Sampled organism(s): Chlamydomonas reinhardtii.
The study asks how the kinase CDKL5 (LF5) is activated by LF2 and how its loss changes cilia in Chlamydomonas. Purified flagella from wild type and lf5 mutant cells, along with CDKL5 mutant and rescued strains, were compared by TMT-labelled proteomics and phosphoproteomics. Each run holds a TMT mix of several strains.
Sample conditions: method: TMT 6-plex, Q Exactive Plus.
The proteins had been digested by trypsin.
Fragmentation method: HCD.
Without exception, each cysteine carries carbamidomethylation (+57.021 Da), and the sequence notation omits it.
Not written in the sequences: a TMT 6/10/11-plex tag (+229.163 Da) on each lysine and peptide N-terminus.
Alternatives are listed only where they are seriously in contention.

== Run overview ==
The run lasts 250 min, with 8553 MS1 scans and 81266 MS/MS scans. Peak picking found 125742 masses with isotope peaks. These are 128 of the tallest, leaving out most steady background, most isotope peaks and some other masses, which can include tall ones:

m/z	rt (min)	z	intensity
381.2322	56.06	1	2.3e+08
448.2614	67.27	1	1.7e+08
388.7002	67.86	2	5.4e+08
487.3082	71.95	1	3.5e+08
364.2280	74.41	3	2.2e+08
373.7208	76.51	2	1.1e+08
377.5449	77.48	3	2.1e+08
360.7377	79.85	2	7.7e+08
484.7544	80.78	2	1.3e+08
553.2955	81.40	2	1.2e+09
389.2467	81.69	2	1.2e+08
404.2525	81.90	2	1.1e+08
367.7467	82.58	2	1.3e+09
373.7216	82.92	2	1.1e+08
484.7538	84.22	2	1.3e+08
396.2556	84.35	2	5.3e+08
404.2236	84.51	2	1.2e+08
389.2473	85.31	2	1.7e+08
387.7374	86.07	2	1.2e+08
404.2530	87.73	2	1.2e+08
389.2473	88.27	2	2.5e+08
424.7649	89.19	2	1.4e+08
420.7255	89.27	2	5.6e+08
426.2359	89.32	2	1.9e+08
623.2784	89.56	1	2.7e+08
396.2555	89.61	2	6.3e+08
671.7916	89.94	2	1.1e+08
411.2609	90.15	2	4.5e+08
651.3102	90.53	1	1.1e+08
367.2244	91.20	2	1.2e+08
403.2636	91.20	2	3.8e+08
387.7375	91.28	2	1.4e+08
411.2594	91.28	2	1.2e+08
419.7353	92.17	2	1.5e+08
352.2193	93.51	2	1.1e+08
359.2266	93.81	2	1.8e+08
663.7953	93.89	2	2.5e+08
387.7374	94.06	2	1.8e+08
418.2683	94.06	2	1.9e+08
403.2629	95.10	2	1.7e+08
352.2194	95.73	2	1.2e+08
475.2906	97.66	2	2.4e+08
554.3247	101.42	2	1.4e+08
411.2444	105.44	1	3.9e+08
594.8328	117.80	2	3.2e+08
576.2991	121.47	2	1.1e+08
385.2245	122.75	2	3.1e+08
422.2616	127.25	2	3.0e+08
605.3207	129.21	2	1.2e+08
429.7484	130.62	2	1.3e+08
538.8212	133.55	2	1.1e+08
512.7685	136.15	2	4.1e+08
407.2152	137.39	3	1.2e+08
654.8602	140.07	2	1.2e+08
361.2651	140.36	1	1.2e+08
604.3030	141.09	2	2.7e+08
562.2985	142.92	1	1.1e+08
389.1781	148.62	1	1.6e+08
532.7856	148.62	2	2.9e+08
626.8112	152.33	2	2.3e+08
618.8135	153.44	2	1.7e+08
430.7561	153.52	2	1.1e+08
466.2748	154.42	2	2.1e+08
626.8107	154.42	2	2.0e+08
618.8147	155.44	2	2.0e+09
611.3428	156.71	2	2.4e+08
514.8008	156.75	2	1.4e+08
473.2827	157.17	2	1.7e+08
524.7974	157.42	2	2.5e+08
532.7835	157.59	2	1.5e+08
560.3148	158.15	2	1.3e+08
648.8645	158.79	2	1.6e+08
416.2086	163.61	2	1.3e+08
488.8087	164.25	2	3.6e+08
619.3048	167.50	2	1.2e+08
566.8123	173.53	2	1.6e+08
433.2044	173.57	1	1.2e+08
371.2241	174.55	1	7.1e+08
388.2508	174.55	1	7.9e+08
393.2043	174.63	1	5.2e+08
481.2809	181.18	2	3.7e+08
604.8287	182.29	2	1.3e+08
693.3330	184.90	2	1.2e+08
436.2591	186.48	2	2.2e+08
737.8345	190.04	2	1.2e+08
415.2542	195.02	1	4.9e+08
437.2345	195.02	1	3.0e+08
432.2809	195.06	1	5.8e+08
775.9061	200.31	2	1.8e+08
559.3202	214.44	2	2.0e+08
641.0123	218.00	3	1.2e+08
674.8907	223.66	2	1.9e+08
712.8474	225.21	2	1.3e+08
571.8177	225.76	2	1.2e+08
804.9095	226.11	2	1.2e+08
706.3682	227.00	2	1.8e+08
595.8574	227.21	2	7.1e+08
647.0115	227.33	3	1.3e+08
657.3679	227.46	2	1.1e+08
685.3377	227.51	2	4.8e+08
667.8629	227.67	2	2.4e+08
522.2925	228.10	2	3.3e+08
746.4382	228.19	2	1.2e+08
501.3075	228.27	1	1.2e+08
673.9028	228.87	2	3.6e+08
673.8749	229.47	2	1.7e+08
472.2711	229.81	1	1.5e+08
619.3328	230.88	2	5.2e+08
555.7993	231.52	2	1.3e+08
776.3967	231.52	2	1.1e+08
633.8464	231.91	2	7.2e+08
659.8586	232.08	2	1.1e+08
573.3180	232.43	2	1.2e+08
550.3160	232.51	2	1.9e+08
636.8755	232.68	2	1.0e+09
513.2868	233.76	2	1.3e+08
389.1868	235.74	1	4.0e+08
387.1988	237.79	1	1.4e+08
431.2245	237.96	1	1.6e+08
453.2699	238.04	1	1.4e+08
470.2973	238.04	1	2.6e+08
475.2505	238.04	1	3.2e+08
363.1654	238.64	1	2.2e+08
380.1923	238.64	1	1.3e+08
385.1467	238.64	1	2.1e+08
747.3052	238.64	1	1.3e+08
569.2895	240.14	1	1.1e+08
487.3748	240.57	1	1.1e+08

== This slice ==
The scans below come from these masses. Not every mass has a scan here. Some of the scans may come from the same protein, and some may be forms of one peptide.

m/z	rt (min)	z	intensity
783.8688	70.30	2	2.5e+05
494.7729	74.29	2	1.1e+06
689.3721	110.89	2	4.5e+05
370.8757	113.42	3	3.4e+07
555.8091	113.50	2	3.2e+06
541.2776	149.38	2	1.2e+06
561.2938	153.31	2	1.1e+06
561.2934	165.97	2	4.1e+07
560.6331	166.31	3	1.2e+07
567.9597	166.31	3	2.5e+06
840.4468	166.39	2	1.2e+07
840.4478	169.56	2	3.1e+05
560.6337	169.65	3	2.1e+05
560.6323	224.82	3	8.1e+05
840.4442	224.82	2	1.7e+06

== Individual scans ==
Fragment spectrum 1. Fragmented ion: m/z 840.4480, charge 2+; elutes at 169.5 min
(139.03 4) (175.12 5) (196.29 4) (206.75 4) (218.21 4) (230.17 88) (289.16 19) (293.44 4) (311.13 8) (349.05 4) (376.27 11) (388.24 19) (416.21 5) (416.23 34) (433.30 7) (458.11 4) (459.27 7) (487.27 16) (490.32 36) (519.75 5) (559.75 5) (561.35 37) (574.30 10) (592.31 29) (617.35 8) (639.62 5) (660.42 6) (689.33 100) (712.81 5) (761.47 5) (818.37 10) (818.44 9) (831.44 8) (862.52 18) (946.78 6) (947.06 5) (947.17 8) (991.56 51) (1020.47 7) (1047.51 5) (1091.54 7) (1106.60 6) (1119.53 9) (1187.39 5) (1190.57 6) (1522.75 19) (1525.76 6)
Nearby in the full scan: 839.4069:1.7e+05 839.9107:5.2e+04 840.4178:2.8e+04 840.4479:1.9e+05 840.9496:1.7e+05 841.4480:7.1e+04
Marked peaks: y1 at 376.27; y2 at 433.30; y3 at 490.32; y4 at 561.35; y5 at 660.42; y6 at 761.47; y7 at 862.52; y8 at 991.56; b2 at 416.23; b3 at 487.27; b4 at 574.30; b5 at 689.33; b6 at 818.37; b8 at 1020.47; b9 at 1119.53; b10 at 1190.57; a2 at 388.24; a3 at 459.27; a9 at 1091.54; precursor-H2O²⁺ at 831.44; cleaved tag at 230.17
Peptide call: GEASDETTVAGGK (firm)
Protein: Uncharacterized protein (CHLRE_13g573500v5, A8HSW0)

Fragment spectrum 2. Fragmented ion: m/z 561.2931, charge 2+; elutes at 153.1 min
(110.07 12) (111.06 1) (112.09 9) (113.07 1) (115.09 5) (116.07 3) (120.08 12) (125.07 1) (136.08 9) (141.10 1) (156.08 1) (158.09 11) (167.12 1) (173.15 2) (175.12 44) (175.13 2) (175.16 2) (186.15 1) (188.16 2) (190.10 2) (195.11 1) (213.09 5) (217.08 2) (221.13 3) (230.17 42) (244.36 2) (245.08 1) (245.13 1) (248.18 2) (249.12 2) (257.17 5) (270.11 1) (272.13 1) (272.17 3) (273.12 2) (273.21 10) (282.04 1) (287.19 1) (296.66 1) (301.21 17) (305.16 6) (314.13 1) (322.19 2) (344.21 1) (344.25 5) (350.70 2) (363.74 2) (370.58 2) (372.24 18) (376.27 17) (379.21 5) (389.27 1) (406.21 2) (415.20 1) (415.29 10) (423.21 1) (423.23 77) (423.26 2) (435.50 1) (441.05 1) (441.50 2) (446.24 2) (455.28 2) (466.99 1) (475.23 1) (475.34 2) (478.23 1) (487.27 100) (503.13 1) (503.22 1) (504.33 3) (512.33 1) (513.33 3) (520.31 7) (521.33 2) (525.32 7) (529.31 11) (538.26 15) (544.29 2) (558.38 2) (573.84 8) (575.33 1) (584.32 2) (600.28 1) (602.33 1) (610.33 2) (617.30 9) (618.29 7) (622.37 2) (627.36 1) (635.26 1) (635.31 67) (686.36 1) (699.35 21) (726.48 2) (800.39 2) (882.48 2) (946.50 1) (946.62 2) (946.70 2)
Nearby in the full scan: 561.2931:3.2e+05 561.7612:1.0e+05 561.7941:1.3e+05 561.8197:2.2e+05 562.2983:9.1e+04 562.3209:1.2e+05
Marked peaks: y1 at 175.12; y2 at 322.19; y3 at 423.23; y4 at 538.26; y5 at 635.31; b1 at 301.21; b2 at 372.24; b3 at 487.27; b4 at 584.32; b5 at 699.35; b6 at 800.39; y1-NH3 at 158.09; y2-NH3 at 305.16; y3-NH3 at 406.21; y5-H2O at 617.30; y5-NH3 at 618.29; a1 at 273.21; a2 at 344.25; internal DP at 213.09; internal DT at 217.08; internal TF-CO at 221.13; internal TF at 249.12; internal PDT at 314.13; Imm-R-NH3 at 112.09; Imm-F at 120.08; cleaved tag at 230.17
Peptide call: AADPDTFR (firm)
Protein: Uncharacterized protein (CHLRE_13g573500v5, A8HSW0)

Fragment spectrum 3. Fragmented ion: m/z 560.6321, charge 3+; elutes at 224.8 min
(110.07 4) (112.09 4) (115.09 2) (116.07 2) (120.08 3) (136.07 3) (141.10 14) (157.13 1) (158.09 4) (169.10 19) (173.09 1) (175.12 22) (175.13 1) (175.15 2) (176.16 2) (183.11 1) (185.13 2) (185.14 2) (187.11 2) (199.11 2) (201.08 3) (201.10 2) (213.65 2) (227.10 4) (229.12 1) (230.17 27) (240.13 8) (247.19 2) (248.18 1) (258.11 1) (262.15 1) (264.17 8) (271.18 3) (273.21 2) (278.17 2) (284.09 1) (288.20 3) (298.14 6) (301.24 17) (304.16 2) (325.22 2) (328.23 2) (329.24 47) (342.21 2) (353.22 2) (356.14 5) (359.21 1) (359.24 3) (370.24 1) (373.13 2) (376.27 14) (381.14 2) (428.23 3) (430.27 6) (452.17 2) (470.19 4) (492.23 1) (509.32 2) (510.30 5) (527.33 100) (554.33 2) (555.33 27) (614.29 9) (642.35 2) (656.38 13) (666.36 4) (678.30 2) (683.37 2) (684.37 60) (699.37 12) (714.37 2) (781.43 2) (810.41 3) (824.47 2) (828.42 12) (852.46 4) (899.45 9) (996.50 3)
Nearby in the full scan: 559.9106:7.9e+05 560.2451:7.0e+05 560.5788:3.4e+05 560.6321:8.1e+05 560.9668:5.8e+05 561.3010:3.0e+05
Marked peaks: y1 at 175.12; y2 at 288.20; y3 at 359.24; y4 at 430.27; y5 at 527.33; y5²⁺ at 264.17; y6 at 642.35; y7 at 699.37; y8 at 828.42; y9 at 899.45; y10 at 996.50; b1 at 329.24; b3 at 555.33; b4 at 684.37; b5 at 781.43; b6 at 852.46; y1-NH3 at 158.09; y2-NH3 at 271.18; y3-NH3 at 342.21; y5-NH3 at 510.30; y8-H2O at 810.41; b4-H2O at 666.36; a1 at 301.24; a4 at 656.38; a6 at 824.47; internal PA-CO at 141.10; internal AL-CO at 157.13; internal PA at 169.10; internal AE-CO at 173.09; internal AL at 185.13; internal PE-CO at 199.11; internal AE at 201.08; internal PE at 227.10; internal PAA at 240.13; internal AEG at 258.11; internal EPA at 298.14; internal PAAL at 353.22; internal PEE at 356.14; internal AEGD at 373.13; internal PAEGD at 470.19; Imm-R-NH3 at 112.09; cleaved tag at 230.17
Peptide call: VPEEPAEGDPAALR (firm)
Protein: Uncharacterized protein (CHLRE_03g191150v5, A8IRX8)

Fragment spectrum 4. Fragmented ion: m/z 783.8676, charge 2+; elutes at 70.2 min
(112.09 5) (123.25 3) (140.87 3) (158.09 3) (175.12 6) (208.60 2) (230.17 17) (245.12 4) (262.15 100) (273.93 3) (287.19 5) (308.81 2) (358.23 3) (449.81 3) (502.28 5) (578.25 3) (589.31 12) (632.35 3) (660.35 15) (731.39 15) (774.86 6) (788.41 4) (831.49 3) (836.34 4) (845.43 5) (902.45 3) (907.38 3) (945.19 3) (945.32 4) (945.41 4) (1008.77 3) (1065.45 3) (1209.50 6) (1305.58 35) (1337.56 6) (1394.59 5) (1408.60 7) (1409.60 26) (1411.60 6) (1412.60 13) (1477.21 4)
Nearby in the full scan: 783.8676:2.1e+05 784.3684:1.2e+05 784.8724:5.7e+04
Marked peaks: y1 at 175.12; y2 at 262.15; y6 at 578.25; y10 at 836.34; y11 at 907.38; y13 at 1065.45; y15 at 1209.50; b1 at 287.19; b2 at 358.23; b4 at 502.28; b5 at 589.31; b6 at 660.35; b7 at 731.39; b8 at 788.41; b9 at 845.43; b10 at 902.45; b15 at 1305.58; y1-NH3 at 158.09; y2-NH3 at 245.12; a6 at 632.35; precursor-H2O²⁺ at 774.86; Imm-R-NH3 at 112.09; cleaved tag at 230.17
Peptide call: GAGSSAAGGGSGSGDSR (firm)
Protein: Hcy-binding domain-containing protein (CHLRE_10g455650v5, A0A2K3DBI0)

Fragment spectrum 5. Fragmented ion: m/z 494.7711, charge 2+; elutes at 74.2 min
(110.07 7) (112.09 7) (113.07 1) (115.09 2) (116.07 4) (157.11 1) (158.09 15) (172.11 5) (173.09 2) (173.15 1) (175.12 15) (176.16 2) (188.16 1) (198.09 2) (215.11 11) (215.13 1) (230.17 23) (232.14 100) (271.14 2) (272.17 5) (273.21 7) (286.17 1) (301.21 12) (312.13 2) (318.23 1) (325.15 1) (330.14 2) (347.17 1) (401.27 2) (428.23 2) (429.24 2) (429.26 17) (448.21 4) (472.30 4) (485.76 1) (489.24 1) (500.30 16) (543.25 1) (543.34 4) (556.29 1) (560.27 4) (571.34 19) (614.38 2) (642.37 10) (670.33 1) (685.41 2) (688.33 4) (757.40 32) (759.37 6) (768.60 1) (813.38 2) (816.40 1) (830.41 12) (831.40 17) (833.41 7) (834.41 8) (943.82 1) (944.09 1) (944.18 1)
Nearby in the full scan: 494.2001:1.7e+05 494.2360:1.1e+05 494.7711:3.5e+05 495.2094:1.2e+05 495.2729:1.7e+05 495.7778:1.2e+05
Marked peaks: y1 at 175.12; y2 at 232.14; y3 at 347.17; y5 at 489.24; y6 at 560.27; y7 at 688.33; b1 at 301.21; b2 at 429.26; b3 at 500.30; b4 at 571.34; b5 at 642.37; b6 at 757.40; y1-H2O at 157.11; y1-NH3 at 158.09; y2-NH3 at 215.11; y3-NH3 at 330.14; y6-NH3 at 543.25; y7-H2O at 670.33; a1 at 273.21; a2 at 401.27; a3 at 472.30; a4 at 543.34; a5 at 614.38; precursor-H2O²⁺ at 485.76; internal QAA at 271.14; Imm-R-NH3 at 112.09; cleaved tag at 230.17
Peptide call: AQAAADGR (firm)
Protein: Uncharacterized protein (CHLRE_03g191150v5, A8IRX8)

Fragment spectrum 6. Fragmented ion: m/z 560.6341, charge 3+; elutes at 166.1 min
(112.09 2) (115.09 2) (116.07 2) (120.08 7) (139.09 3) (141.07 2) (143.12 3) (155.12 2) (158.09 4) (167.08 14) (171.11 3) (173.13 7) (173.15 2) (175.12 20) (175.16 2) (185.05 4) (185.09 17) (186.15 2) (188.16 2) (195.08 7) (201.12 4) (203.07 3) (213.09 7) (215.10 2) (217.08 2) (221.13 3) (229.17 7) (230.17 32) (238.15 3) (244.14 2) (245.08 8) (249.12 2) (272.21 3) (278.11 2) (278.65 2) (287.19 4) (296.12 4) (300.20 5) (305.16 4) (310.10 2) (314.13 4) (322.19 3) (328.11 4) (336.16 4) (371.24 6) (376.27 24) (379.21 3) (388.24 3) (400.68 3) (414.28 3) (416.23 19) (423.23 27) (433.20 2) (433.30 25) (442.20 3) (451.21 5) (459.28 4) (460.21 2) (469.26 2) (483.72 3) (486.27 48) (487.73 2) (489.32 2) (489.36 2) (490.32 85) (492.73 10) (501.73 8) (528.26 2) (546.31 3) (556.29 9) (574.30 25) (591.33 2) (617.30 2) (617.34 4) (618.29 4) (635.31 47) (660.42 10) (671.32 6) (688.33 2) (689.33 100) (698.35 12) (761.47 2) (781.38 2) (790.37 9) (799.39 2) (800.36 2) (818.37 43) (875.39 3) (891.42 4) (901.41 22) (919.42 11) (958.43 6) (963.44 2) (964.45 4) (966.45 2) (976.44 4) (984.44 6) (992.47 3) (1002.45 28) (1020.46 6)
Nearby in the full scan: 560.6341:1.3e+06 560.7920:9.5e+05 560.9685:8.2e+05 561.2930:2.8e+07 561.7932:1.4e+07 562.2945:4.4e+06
Same neutral mass as scan 1, in a different charge state, but 3 min earlier. Shared peaks include that scan's b5, b6, b8, y1, y2, y3, y5 and y6.
Marked peaks: y1 at 376.27; y2 at 433.30; y3 at 490.32; y5 at 660.42; y6 at 761.47; b1 at 287.19; b2 at 416.23; b4 at 574.30; b5 at 689.33; b6 at 818.37; b7 at 919.42; b8 at 1020.46; b3-H2O at 469.26; b4-H2O at 556.29; b5-H2O at 671.32; b6-H2O at 800.36; b7-H2O at 901.41; b8-H2O at 1002.45; a2 at 388.24; a3 at 459.28; a4 at 546.31; a6 at 790.37; a7 at 891.42; a8 at 992.47; internal VA-CO at 143.12; internal VA at 171.11; internal TV-CO at 173.13; internal SD-H2O at 185.05; internal TV at 201.12; internal SD at 203.07; internal DE-CO at 217.08; internal DE at 245.08; cleaved tag at 230.17
Peptide call: GEASDETTVAGGK (firm)
Protein: Uncharacterized protein (CHLRE_13g573500v5, A8HSW0)

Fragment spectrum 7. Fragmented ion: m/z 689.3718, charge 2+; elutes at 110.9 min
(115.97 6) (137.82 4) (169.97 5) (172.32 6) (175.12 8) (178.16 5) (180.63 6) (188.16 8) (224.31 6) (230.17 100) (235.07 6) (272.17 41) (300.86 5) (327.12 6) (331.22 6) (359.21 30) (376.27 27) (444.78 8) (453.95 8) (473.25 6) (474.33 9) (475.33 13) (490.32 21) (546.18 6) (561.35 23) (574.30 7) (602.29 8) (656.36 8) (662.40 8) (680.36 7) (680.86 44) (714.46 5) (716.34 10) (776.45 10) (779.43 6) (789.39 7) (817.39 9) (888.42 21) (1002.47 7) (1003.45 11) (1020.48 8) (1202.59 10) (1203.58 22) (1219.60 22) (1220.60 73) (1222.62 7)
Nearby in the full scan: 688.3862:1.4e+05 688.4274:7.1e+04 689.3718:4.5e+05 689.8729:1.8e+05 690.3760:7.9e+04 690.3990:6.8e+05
Marked peaks: y1 at 376.27; y2 at 490.32; y3 at 561.35; y4 at 662.40; y5 at 776.45; b1 at 359.21; b2 at 473.25; b3 at 602.29; b4 at 716.34; b5 at 817.39; b6 at 888.42; b7 at 1002.47; a1 at 331.22; a3 at 574.30; a5 at 789.39; precursor-H2O²⁺ at 680.36; precursor-NH3²⁺ at 680.86; cleaved tag at 230.17
Peptide call: ENENTANK (firm)
Protein: RRM domain-containing protein (CHLRE_12g494550v5, A0A2K3D1S7)

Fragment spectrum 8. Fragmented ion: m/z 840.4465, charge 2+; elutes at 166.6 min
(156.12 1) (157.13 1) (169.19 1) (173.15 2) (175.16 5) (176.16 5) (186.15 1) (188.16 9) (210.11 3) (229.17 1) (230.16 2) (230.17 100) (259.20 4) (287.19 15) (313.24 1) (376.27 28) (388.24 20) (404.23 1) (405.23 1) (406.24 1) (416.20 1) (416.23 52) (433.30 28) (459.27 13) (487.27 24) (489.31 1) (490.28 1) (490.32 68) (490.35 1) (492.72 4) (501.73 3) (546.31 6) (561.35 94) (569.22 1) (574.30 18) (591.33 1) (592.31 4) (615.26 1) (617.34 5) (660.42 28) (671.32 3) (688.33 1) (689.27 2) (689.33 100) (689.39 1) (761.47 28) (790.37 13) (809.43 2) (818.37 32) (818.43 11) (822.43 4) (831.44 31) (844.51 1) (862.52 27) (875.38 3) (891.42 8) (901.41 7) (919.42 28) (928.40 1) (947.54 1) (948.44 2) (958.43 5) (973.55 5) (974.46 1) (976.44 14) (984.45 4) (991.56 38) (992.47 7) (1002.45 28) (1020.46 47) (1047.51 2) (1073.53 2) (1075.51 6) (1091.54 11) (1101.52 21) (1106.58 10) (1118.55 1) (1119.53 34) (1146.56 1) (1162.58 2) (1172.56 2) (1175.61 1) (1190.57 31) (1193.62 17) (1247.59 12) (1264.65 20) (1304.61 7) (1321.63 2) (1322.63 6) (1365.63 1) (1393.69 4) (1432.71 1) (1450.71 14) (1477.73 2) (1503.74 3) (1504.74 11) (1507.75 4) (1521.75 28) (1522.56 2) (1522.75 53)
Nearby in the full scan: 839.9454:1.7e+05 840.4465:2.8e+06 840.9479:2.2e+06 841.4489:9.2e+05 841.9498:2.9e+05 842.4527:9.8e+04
Same neutral mass as scan 6, in a different charge state and at about the same time. Shared peaks include scan 6's b6, b7, b8, y1, y2, y3, y5 and y6.
Marked peaks: y1 at 376.27; y2 at 433.30; y3 at 490.32; y4 at 561.35; y5 at 660.42; y6 at 761.47; y7 at 862.52; y8 at 991.56; y9 at 1106.58; y10 at 1193.62; y11 at 1264.65; y12 at 1393.69; b1 at 287.19; b2 at 416.23; b3 at 487.27; b4 at 574.30; b5 at 689.33; b6 at 818.37; b7 at 919.42; b8 at 1020.46; b9 at 1119.53; b10 at 1190.57; b11 at 1247.59; b12 at 1304.61; y7-H2O at 844.51; y8-H2O at 973.55; y10-H2O at 1175.61; b5-H2O at 671.32; b7-H2O at 901.41; b8-H2O at 1002.45; b9-H2O at 1101.52; b10-H2O at 1172.56; a1 at 259.20; a2 at 388.24; a3 at 459.27; a4 at 546.31; a6 at 790.37; a7 at 891.42; a8 at 992.47; a9 at 1091.54; a10 at 1162.58; precursor-H2O²⁺ at 831.44; cleaved tag at 230.17
Peptide call: GEASDETTVAGGK (firm)
Protein: Uncharacterized protein (CHLRE_13g573500v5, A8HSW0)

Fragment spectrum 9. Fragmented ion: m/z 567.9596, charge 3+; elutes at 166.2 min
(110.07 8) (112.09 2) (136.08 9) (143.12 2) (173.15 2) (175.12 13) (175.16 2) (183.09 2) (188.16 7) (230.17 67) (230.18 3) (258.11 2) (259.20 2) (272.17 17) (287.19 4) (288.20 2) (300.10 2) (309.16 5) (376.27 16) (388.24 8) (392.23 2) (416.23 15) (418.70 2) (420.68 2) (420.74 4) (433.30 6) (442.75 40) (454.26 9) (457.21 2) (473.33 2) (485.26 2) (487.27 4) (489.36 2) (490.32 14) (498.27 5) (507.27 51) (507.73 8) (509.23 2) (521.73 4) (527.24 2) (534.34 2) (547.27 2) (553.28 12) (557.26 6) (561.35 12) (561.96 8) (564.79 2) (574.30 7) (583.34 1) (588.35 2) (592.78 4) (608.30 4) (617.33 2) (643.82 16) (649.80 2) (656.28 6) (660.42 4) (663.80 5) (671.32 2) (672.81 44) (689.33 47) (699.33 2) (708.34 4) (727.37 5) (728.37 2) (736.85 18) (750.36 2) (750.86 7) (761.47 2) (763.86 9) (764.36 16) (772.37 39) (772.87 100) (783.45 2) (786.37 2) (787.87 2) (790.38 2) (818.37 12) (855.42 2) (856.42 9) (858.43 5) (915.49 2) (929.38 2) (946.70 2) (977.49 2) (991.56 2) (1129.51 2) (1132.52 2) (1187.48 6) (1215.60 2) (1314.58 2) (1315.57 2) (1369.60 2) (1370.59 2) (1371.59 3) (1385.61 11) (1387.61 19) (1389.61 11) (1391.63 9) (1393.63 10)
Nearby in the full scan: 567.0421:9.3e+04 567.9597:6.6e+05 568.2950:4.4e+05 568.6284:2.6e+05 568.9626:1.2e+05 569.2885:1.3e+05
Marked peaks: no assignments
Peptide call: unknown

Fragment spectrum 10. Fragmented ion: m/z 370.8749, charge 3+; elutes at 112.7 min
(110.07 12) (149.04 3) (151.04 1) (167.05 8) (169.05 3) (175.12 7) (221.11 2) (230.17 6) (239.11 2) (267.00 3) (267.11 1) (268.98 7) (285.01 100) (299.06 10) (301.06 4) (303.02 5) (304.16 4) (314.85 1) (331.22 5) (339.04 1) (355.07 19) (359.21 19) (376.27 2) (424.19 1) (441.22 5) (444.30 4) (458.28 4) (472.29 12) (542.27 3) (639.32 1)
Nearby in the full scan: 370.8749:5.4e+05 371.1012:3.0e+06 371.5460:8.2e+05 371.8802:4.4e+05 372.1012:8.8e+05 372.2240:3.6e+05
Marked peaks: y1 at 175.12; y2 at 304.16; y3 at 441.22; y3²⁺ at 221.11; y4 at 542.27; y5 at 639.32; b1 at 359.21; b2 at 472.29; y3-NH3 at 424.19; a1 at 331.22; a2 at 444.30; Imm-H at 110.07; cleaved tag at 230.17
Peptide call: ELPTHER (firm)
Protein: Uncharacterized protein (CHLRE_13g573500v5, A8HSW0)

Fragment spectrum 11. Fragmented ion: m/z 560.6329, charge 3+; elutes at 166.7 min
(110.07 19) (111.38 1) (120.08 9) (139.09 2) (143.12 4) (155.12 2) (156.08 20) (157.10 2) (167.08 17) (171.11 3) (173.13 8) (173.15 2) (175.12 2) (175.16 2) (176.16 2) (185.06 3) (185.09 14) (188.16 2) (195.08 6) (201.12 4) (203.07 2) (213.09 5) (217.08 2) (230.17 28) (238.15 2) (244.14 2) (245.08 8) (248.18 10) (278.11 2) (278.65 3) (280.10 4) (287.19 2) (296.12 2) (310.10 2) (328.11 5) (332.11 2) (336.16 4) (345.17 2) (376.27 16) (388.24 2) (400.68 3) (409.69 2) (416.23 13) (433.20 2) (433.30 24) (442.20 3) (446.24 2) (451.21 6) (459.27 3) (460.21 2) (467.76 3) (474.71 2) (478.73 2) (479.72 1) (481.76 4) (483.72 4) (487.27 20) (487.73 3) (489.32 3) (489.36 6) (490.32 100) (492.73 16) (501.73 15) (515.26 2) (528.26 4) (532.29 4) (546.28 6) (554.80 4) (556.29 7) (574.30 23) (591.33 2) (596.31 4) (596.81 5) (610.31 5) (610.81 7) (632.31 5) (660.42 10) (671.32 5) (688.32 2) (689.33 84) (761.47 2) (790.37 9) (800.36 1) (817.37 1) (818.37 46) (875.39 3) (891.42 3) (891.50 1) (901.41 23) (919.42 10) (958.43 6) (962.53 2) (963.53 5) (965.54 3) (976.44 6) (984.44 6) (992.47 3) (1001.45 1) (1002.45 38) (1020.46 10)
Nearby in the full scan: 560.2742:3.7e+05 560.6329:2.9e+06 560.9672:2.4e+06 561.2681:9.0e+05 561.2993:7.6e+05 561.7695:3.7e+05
Same neutral mass as scan 8, in a different charge state and at about the same time. Recurring here: scan 8's b6, b7, b8, y1, y2, y3, y5 and y6.
Marked peaks: y1 at 376.27; y2 at 433.30; y3 at 490.32; y5 at 660.42; y6 at 761.47; b1 at 287.19; b2 at 416.23; b3 at 487.27; b4 at 574.30; b5 at 689.33; b6 at 818.37; b7 at 919.42; b8 at 1020.46; b4-H2O at 556.29; b5-H2O at 671.32; b6-H2O at 800.36; b7-H2O at 901.41; b8-H2O at 1002.45; a2 at 388.24; a3 at 459.27; a6 at 790.37; a7 at 891.42; a8 at 992.47; internal VA-CO at 143.12; internal VA at 171.11; internal TV-CO at 173.13; internal SD-H2O at 185.06; internal TV at 201.12; internal SD at 203.07; internal DE-CO at 217.08; internal DE at 245.08; internal SDE at 332.11; cleaved tag at 230.17
Peptide call: GEASDETTVAGGK (firm)
Protein: Uncharacterized protein (CHLRE_13g573500v5, A8HSW0)

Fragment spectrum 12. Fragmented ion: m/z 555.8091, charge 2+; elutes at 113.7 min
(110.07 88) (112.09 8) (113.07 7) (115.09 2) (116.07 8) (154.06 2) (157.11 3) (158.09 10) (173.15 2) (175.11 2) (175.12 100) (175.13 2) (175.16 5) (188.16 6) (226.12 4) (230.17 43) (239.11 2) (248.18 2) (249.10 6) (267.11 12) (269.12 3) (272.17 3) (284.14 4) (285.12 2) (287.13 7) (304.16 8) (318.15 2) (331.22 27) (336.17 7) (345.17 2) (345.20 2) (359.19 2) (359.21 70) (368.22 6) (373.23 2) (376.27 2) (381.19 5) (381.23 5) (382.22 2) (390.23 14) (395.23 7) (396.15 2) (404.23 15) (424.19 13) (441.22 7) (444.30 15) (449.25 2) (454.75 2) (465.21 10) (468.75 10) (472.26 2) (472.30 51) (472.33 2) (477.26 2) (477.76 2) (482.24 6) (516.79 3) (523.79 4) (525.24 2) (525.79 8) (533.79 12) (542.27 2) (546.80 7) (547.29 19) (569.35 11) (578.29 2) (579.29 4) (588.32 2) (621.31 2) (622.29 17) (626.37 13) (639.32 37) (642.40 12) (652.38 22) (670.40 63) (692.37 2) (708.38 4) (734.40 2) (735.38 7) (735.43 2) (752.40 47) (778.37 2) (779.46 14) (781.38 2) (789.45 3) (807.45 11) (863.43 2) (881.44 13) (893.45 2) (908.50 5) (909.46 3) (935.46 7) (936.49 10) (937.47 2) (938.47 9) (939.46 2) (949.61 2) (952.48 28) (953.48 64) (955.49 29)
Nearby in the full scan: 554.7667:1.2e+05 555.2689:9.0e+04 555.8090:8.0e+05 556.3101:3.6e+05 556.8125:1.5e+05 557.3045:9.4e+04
The same neutral mass as scan 10, in a different charge state. Recurring here: scan 10's b1, b2, y1, y2, y3, y4 and y5.
Marked peaks: y1 at 175.12; y2 at 304.16; y3 at 441.22; y4 at 542.27; y5 at 639.32; y6 at 752.40; b1 at 359.21; b2 at 472.30; b3 at 569.35; b4 at 670.40; b5 at 807.45; b5²⁺ at 404.23; b6²⁺ at 468.75; y1-H2O at 157.11; y1-NH3 at 158.09; y2-NH3 at 287.13; y3-NH3 at 424.19; y4-NH3 at 525.24; y5-H2O at 621.31; y5-NH3 at 622.29; y6-H2O at 734.40; y6-NH3 at 735.38; b4-H2O at 652.38; b5-H2O at 789.45; b5-H2O²⁺ at 395.23; a1 at 331.22; a2 at 444.30; a4 at 642.40; a5 at 779.46; precursor-H2O²⁺ at 546.80; precursor-NH3²⁺ at 547.29; internal TH at 239.11; internal HE-H2O at 249.10; internal HE at 267.11; internal PTH-H2O at 318.15; internal PTH at 336.17; internal LPTH at 449.25; internal PTHE at 465.21; Imm-H at 110.07; Imm-R-NH3 at 112.09; cleaved tag at 230.17
Peptide call: ELPTHER (firm)
Protein: Uncharacterized protein (CHLRE_13g573500v5, A8HSW0)

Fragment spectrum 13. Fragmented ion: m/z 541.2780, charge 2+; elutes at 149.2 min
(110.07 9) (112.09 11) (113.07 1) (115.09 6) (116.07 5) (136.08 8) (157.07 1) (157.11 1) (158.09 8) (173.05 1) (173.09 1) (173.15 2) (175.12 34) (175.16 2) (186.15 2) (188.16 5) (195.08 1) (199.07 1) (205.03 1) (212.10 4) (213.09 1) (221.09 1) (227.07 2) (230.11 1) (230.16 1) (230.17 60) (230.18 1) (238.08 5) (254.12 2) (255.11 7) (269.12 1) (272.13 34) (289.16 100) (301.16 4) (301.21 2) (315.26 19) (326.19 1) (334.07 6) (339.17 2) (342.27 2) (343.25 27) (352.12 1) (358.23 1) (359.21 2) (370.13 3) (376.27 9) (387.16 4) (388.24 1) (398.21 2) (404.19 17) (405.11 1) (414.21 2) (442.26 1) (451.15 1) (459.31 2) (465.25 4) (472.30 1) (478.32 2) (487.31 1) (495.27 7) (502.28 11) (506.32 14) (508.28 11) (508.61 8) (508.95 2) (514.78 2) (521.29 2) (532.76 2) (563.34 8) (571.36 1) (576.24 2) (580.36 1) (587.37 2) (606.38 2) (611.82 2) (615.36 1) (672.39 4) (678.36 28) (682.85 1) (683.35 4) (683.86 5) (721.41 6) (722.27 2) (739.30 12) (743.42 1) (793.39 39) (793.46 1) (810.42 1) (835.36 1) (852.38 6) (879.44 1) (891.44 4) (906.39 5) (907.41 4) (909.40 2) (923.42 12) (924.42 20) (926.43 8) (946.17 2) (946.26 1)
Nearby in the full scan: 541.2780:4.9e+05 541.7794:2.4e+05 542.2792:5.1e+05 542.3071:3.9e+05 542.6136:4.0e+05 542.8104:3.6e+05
Marked peaks: y1 at 175.12; y2 at 289.16; y3 at 404.19; y5 at 576.24; y6 at 739.30; b1 at 343.25; b2 at 506.32; b3 at 563.34; b4 at 678.36; b5 at 793.39; y1-H2O at 157.11; y1-NH3 at 158.09; y2-NH3 at 272.13; y3-NH3 at 387.16; y6-NH3 at 722.27; a1 at 315.26; a2 at 478.32; precursor-NH3²⁺ at 532.76; internal GD at 173.05; internal YG at 221.09; internal YGDD at 451.15; Imm-R-NH3 at 112.09; Imm-Y at 136.08; cleaved tag at 230.17
Peptide call: LYGDDNR (firm)
Protein: Uncharacterized protein (CHLRE_03g191150v5, A8IRX8)

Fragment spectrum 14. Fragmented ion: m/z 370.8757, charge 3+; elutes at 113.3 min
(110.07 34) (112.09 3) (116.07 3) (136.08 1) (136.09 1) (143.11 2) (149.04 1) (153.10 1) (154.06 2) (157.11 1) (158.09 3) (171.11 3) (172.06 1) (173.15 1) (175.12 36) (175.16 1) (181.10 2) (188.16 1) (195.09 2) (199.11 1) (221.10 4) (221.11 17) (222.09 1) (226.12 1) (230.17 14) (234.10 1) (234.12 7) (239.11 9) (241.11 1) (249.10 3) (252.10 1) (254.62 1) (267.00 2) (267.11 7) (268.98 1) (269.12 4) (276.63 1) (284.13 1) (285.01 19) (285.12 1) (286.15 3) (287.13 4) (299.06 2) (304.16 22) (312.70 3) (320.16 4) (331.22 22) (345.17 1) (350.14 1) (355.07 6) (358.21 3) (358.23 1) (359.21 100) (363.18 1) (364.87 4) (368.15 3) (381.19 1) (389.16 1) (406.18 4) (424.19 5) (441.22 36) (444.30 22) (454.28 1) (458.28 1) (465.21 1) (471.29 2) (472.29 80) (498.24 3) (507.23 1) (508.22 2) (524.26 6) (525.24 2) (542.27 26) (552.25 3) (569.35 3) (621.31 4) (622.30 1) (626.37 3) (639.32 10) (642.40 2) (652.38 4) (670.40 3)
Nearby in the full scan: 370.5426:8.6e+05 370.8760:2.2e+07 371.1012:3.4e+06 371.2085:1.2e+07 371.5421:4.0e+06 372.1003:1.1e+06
Same neutral mass as scan 12, in a different charge state and at about the same time. Shared peaks include that scan's b2, b3, b4, y1, y2, y3, y4 and y5.
Marked peaks: y1 at 175.12; y2 at 304.16; y3 at 441.22; y3²⁺ at 221.11; y4 at 542.27; y5 at 639.32; y5²⁺ at 320.16; b1 at 359.21; b2 at 472.29; b3 at 569.35; b4 at 670.40; y1-H2O at 157.11; y1-NH3 at 158.09; y2-H2O at 286.15; y2-NH3 at 287.13; y3-NH3 at 424.19; y4-H2O at 524.26; y4-NH3 at 525.24; y5-H2O at 621.31; y5-NH3 at 622.30; b2-H2O at 454.28; b4-H2O at 652.38; a1 at 331.22; a2 at 444.30; a4 at 642.40; precursor-H2O³⁺ at 364.87; internal PT-CO at 171.11; internal PT-H2O at 181.10; internal PT at 199.11; internal TH-H2O at 221.10; internal TH at 239.11; internal HE-H2O at 249.10; internal HE at 267.11; internal THE-H2O at 350.14; internal THE at 368.15; internal PTHE at 465.21; Imm-H at 110.07; Imm-R-NH3 at 112.09; cleaved tag at 230.17
Peptide call: ELPTHER (firm)
Protein: Uncharacterized protein (CHLRE_13g573500v5, A8HSW0)

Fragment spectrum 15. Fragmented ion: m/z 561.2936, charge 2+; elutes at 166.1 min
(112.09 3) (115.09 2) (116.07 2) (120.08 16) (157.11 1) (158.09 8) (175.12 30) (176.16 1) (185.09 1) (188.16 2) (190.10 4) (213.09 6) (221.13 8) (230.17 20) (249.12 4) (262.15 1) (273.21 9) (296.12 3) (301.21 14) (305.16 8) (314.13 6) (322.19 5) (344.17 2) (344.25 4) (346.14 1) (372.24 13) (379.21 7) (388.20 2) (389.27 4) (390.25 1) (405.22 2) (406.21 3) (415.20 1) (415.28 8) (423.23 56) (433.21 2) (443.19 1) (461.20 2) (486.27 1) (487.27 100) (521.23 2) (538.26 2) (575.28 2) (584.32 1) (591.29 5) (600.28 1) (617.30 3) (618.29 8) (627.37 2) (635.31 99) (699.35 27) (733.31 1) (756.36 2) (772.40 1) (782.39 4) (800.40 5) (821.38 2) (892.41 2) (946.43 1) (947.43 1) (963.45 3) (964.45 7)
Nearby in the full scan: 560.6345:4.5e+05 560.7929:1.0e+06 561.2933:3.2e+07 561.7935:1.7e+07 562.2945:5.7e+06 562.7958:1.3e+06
Same precursor as scan 2, but 13 min later. The peaks in common include that scan's b4, b5, b6, y1, y2, y3, y4 and y5.
Marked peaks: y1 at 175.12; y2 at 322.19; y3 at 423.23; y4 at 538.26; y5 at 635.31; y7 at 821.38; b1 at 301.21; b2 at 372.24; b3 at 487.27; b4 at 584.32; b5 at 699.35; b6 at 800.40; y1-H2O at 157.11; y1-NH3 at 158.09; y2-NH3 at 305.16; y3-H2O at 405.22; y3-NH3 at 406.21; y4-NH3 at 521.23; y5-H2O at 617.30; y5-NH3 at 618.29; y6-NH3 at 733.31; b6-H2O at 782.39; a1 at 273.21; a2 at 344.25; a6 at 772.40; internal DP-CO at 185.09; internal DP at 213.09; internal TF-CO at 221.13; internal TF at 249.12; internal PDT-H2O at 296.12; internal PDT at 314.13; internal PDTF at 461.20; Imm-R-NH3 at 112.09; Imm-F at 120.08; cleaved tag at 230.17
Peptide call: AADPDTFR (firm)
Protein: Uncharacterized protein (CHLRE_13g573500v5, A8HSW0)

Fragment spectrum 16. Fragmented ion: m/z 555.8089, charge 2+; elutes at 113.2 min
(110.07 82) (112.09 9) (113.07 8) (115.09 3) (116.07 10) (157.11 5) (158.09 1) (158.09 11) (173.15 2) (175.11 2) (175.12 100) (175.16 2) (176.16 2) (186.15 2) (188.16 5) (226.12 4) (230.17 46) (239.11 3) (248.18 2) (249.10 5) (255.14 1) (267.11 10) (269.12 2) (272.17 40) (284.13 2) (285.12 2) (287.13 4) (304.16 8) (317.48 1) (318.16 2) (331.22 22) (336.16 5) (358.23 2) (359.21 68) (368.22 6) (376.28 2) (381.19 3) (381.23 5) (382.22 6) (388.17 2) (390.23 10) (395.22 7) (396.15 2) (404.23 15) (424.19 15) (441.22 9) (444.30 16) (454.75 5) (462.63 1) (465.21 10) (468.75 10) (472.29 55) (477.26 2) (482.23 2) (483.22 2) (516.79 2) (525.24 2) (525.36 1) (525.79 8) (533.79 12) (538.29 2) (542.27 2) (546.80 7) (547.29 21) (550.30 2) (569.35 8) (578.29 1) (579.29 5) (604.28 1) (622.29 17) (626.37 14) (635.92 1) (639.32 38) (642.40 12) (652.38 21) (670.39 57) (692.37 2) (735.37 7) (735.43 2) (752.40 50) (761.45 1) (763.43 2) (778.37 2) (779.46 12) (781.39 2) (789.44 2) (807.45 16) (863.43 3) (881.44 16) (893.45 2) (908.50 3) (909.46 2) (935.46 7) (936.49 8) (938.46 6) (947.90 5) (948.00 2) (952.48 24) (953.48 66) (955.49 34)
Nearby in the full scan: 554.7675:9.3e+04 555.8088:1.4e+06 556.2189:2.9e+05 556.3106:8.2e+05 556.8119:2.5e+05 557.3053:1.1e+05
The same neutral mass as scan 10, in a different charge state and at about the same time. The peaks in common include scan 10's b1, b2, y1, y2, y3, y4 and y5.
Marked peaks: y1 at 175.12; y2 at 304.16; y3 at 441.22; y4 at 542.27; y5 at 639.32; y6 at 752.40; b1 at 359.21; b2 at 472.29; b3 at 569.35; b4 at 670.39; b5 at 807.45; b5²⁺ at 404.23; b6²⁺ at 468.75; y1-H2O at 157.11; y1-NH3 at 158.09; y2-NH3 at 287.13; y3-NH3 at 424.19; y4-NH3 at 525.24; y5-NH3 at 622.29; y6-NH3 at 735.37; b4-H2O at 652.38; b5-H2O at 789.44; b5-H2O²⁺ at 395.22; a1 at 331.22; a2 at 444.30; a4 at 642.40; a5 at 779.46; precursor-H2O²⁺ at 546.80; precursor-NH3²⁺ at 547.29; internal TH at 239.11; internal HE-H2O at 249.10; internal HE at 267.11; internal PTH-H2O at 318.16; internal PTH at 336.16; internal PTHE at 465.21; Imm-H at 110.07; Imm-R-NH3 at 112.09; cleaved tag at 230.17
Peptide call: ELPTHER (firm)
Protein: Uncharacterized protein (CHLRE_13g573500v5, A8HSW0)

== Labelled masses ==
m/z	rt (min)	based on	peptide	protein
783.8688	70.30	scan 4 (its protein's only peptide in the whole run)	GAGSSAAGGGSGSGDSR	Hcy-binding domain-containing protein (A0A2K3DBI0) (rests on one peptide)
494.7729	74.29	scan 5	AQAAADGR	Uncharacterized protein (A8IRX8)
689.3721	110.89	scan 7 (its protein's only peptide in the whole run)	ENENTANK	RRM domain-containing protein (A0A2K3D1S7) (rests on one peptide)
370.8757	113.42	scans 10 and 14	ELPTHER	Uncharacterized protein (A8HSW0)
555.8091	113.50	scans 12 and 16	ELPTHER	Uncharacterized protein (A8HSW0)
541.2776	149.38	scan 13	LYGDDNR	Uncharacterized protein (A8IRX8)
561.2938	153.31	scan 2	AADPDTFR	Uncharacterized protein (A8HSW0)
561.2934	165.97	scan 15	AADPDTFR	Uncharacterized protein (A8HSW0)
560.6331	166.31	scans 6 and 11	GEASDETTVAGGK	Uncharacterized protein (A8HSW0)
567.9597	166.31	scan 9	unassigned	-
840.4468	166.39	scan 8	GEASDETTVAGGK	Uncharacterized protein (A8HSW0)
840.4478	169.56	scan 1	GEASDETTVAGGK	Uncharacterized protein (A8HSW0)
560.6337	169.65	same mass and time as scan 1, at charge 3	GEASDETTVAGGK	Uncharacterized protein (A8HSW0)
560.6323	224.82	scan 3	VPEEPAEGDPAALR	Uncharacterized protein (A8IRX8)
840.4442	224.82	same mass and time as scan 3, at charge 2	VPEEPAEGDPAALR	Uncharacterized protein (A8IRX8)

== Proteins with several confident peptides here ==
- Scans 1, 2, 6, 8, 10, 11, 12, 14, 15 and 16: 3 peptides of Uncharacterized protein (CHLRE_13g573500v5, A8HSW0). These scans cover residues 45-51, 146-153 and 172-184 of its 235 residues.
- Scans 3, 5 and 13: 3 peptides of Uncharacterized protein (CHLRE_03g191150v5, A8IRX8). These scans cover residues 94-100, 186-193 and 434-447 of its 523 residues.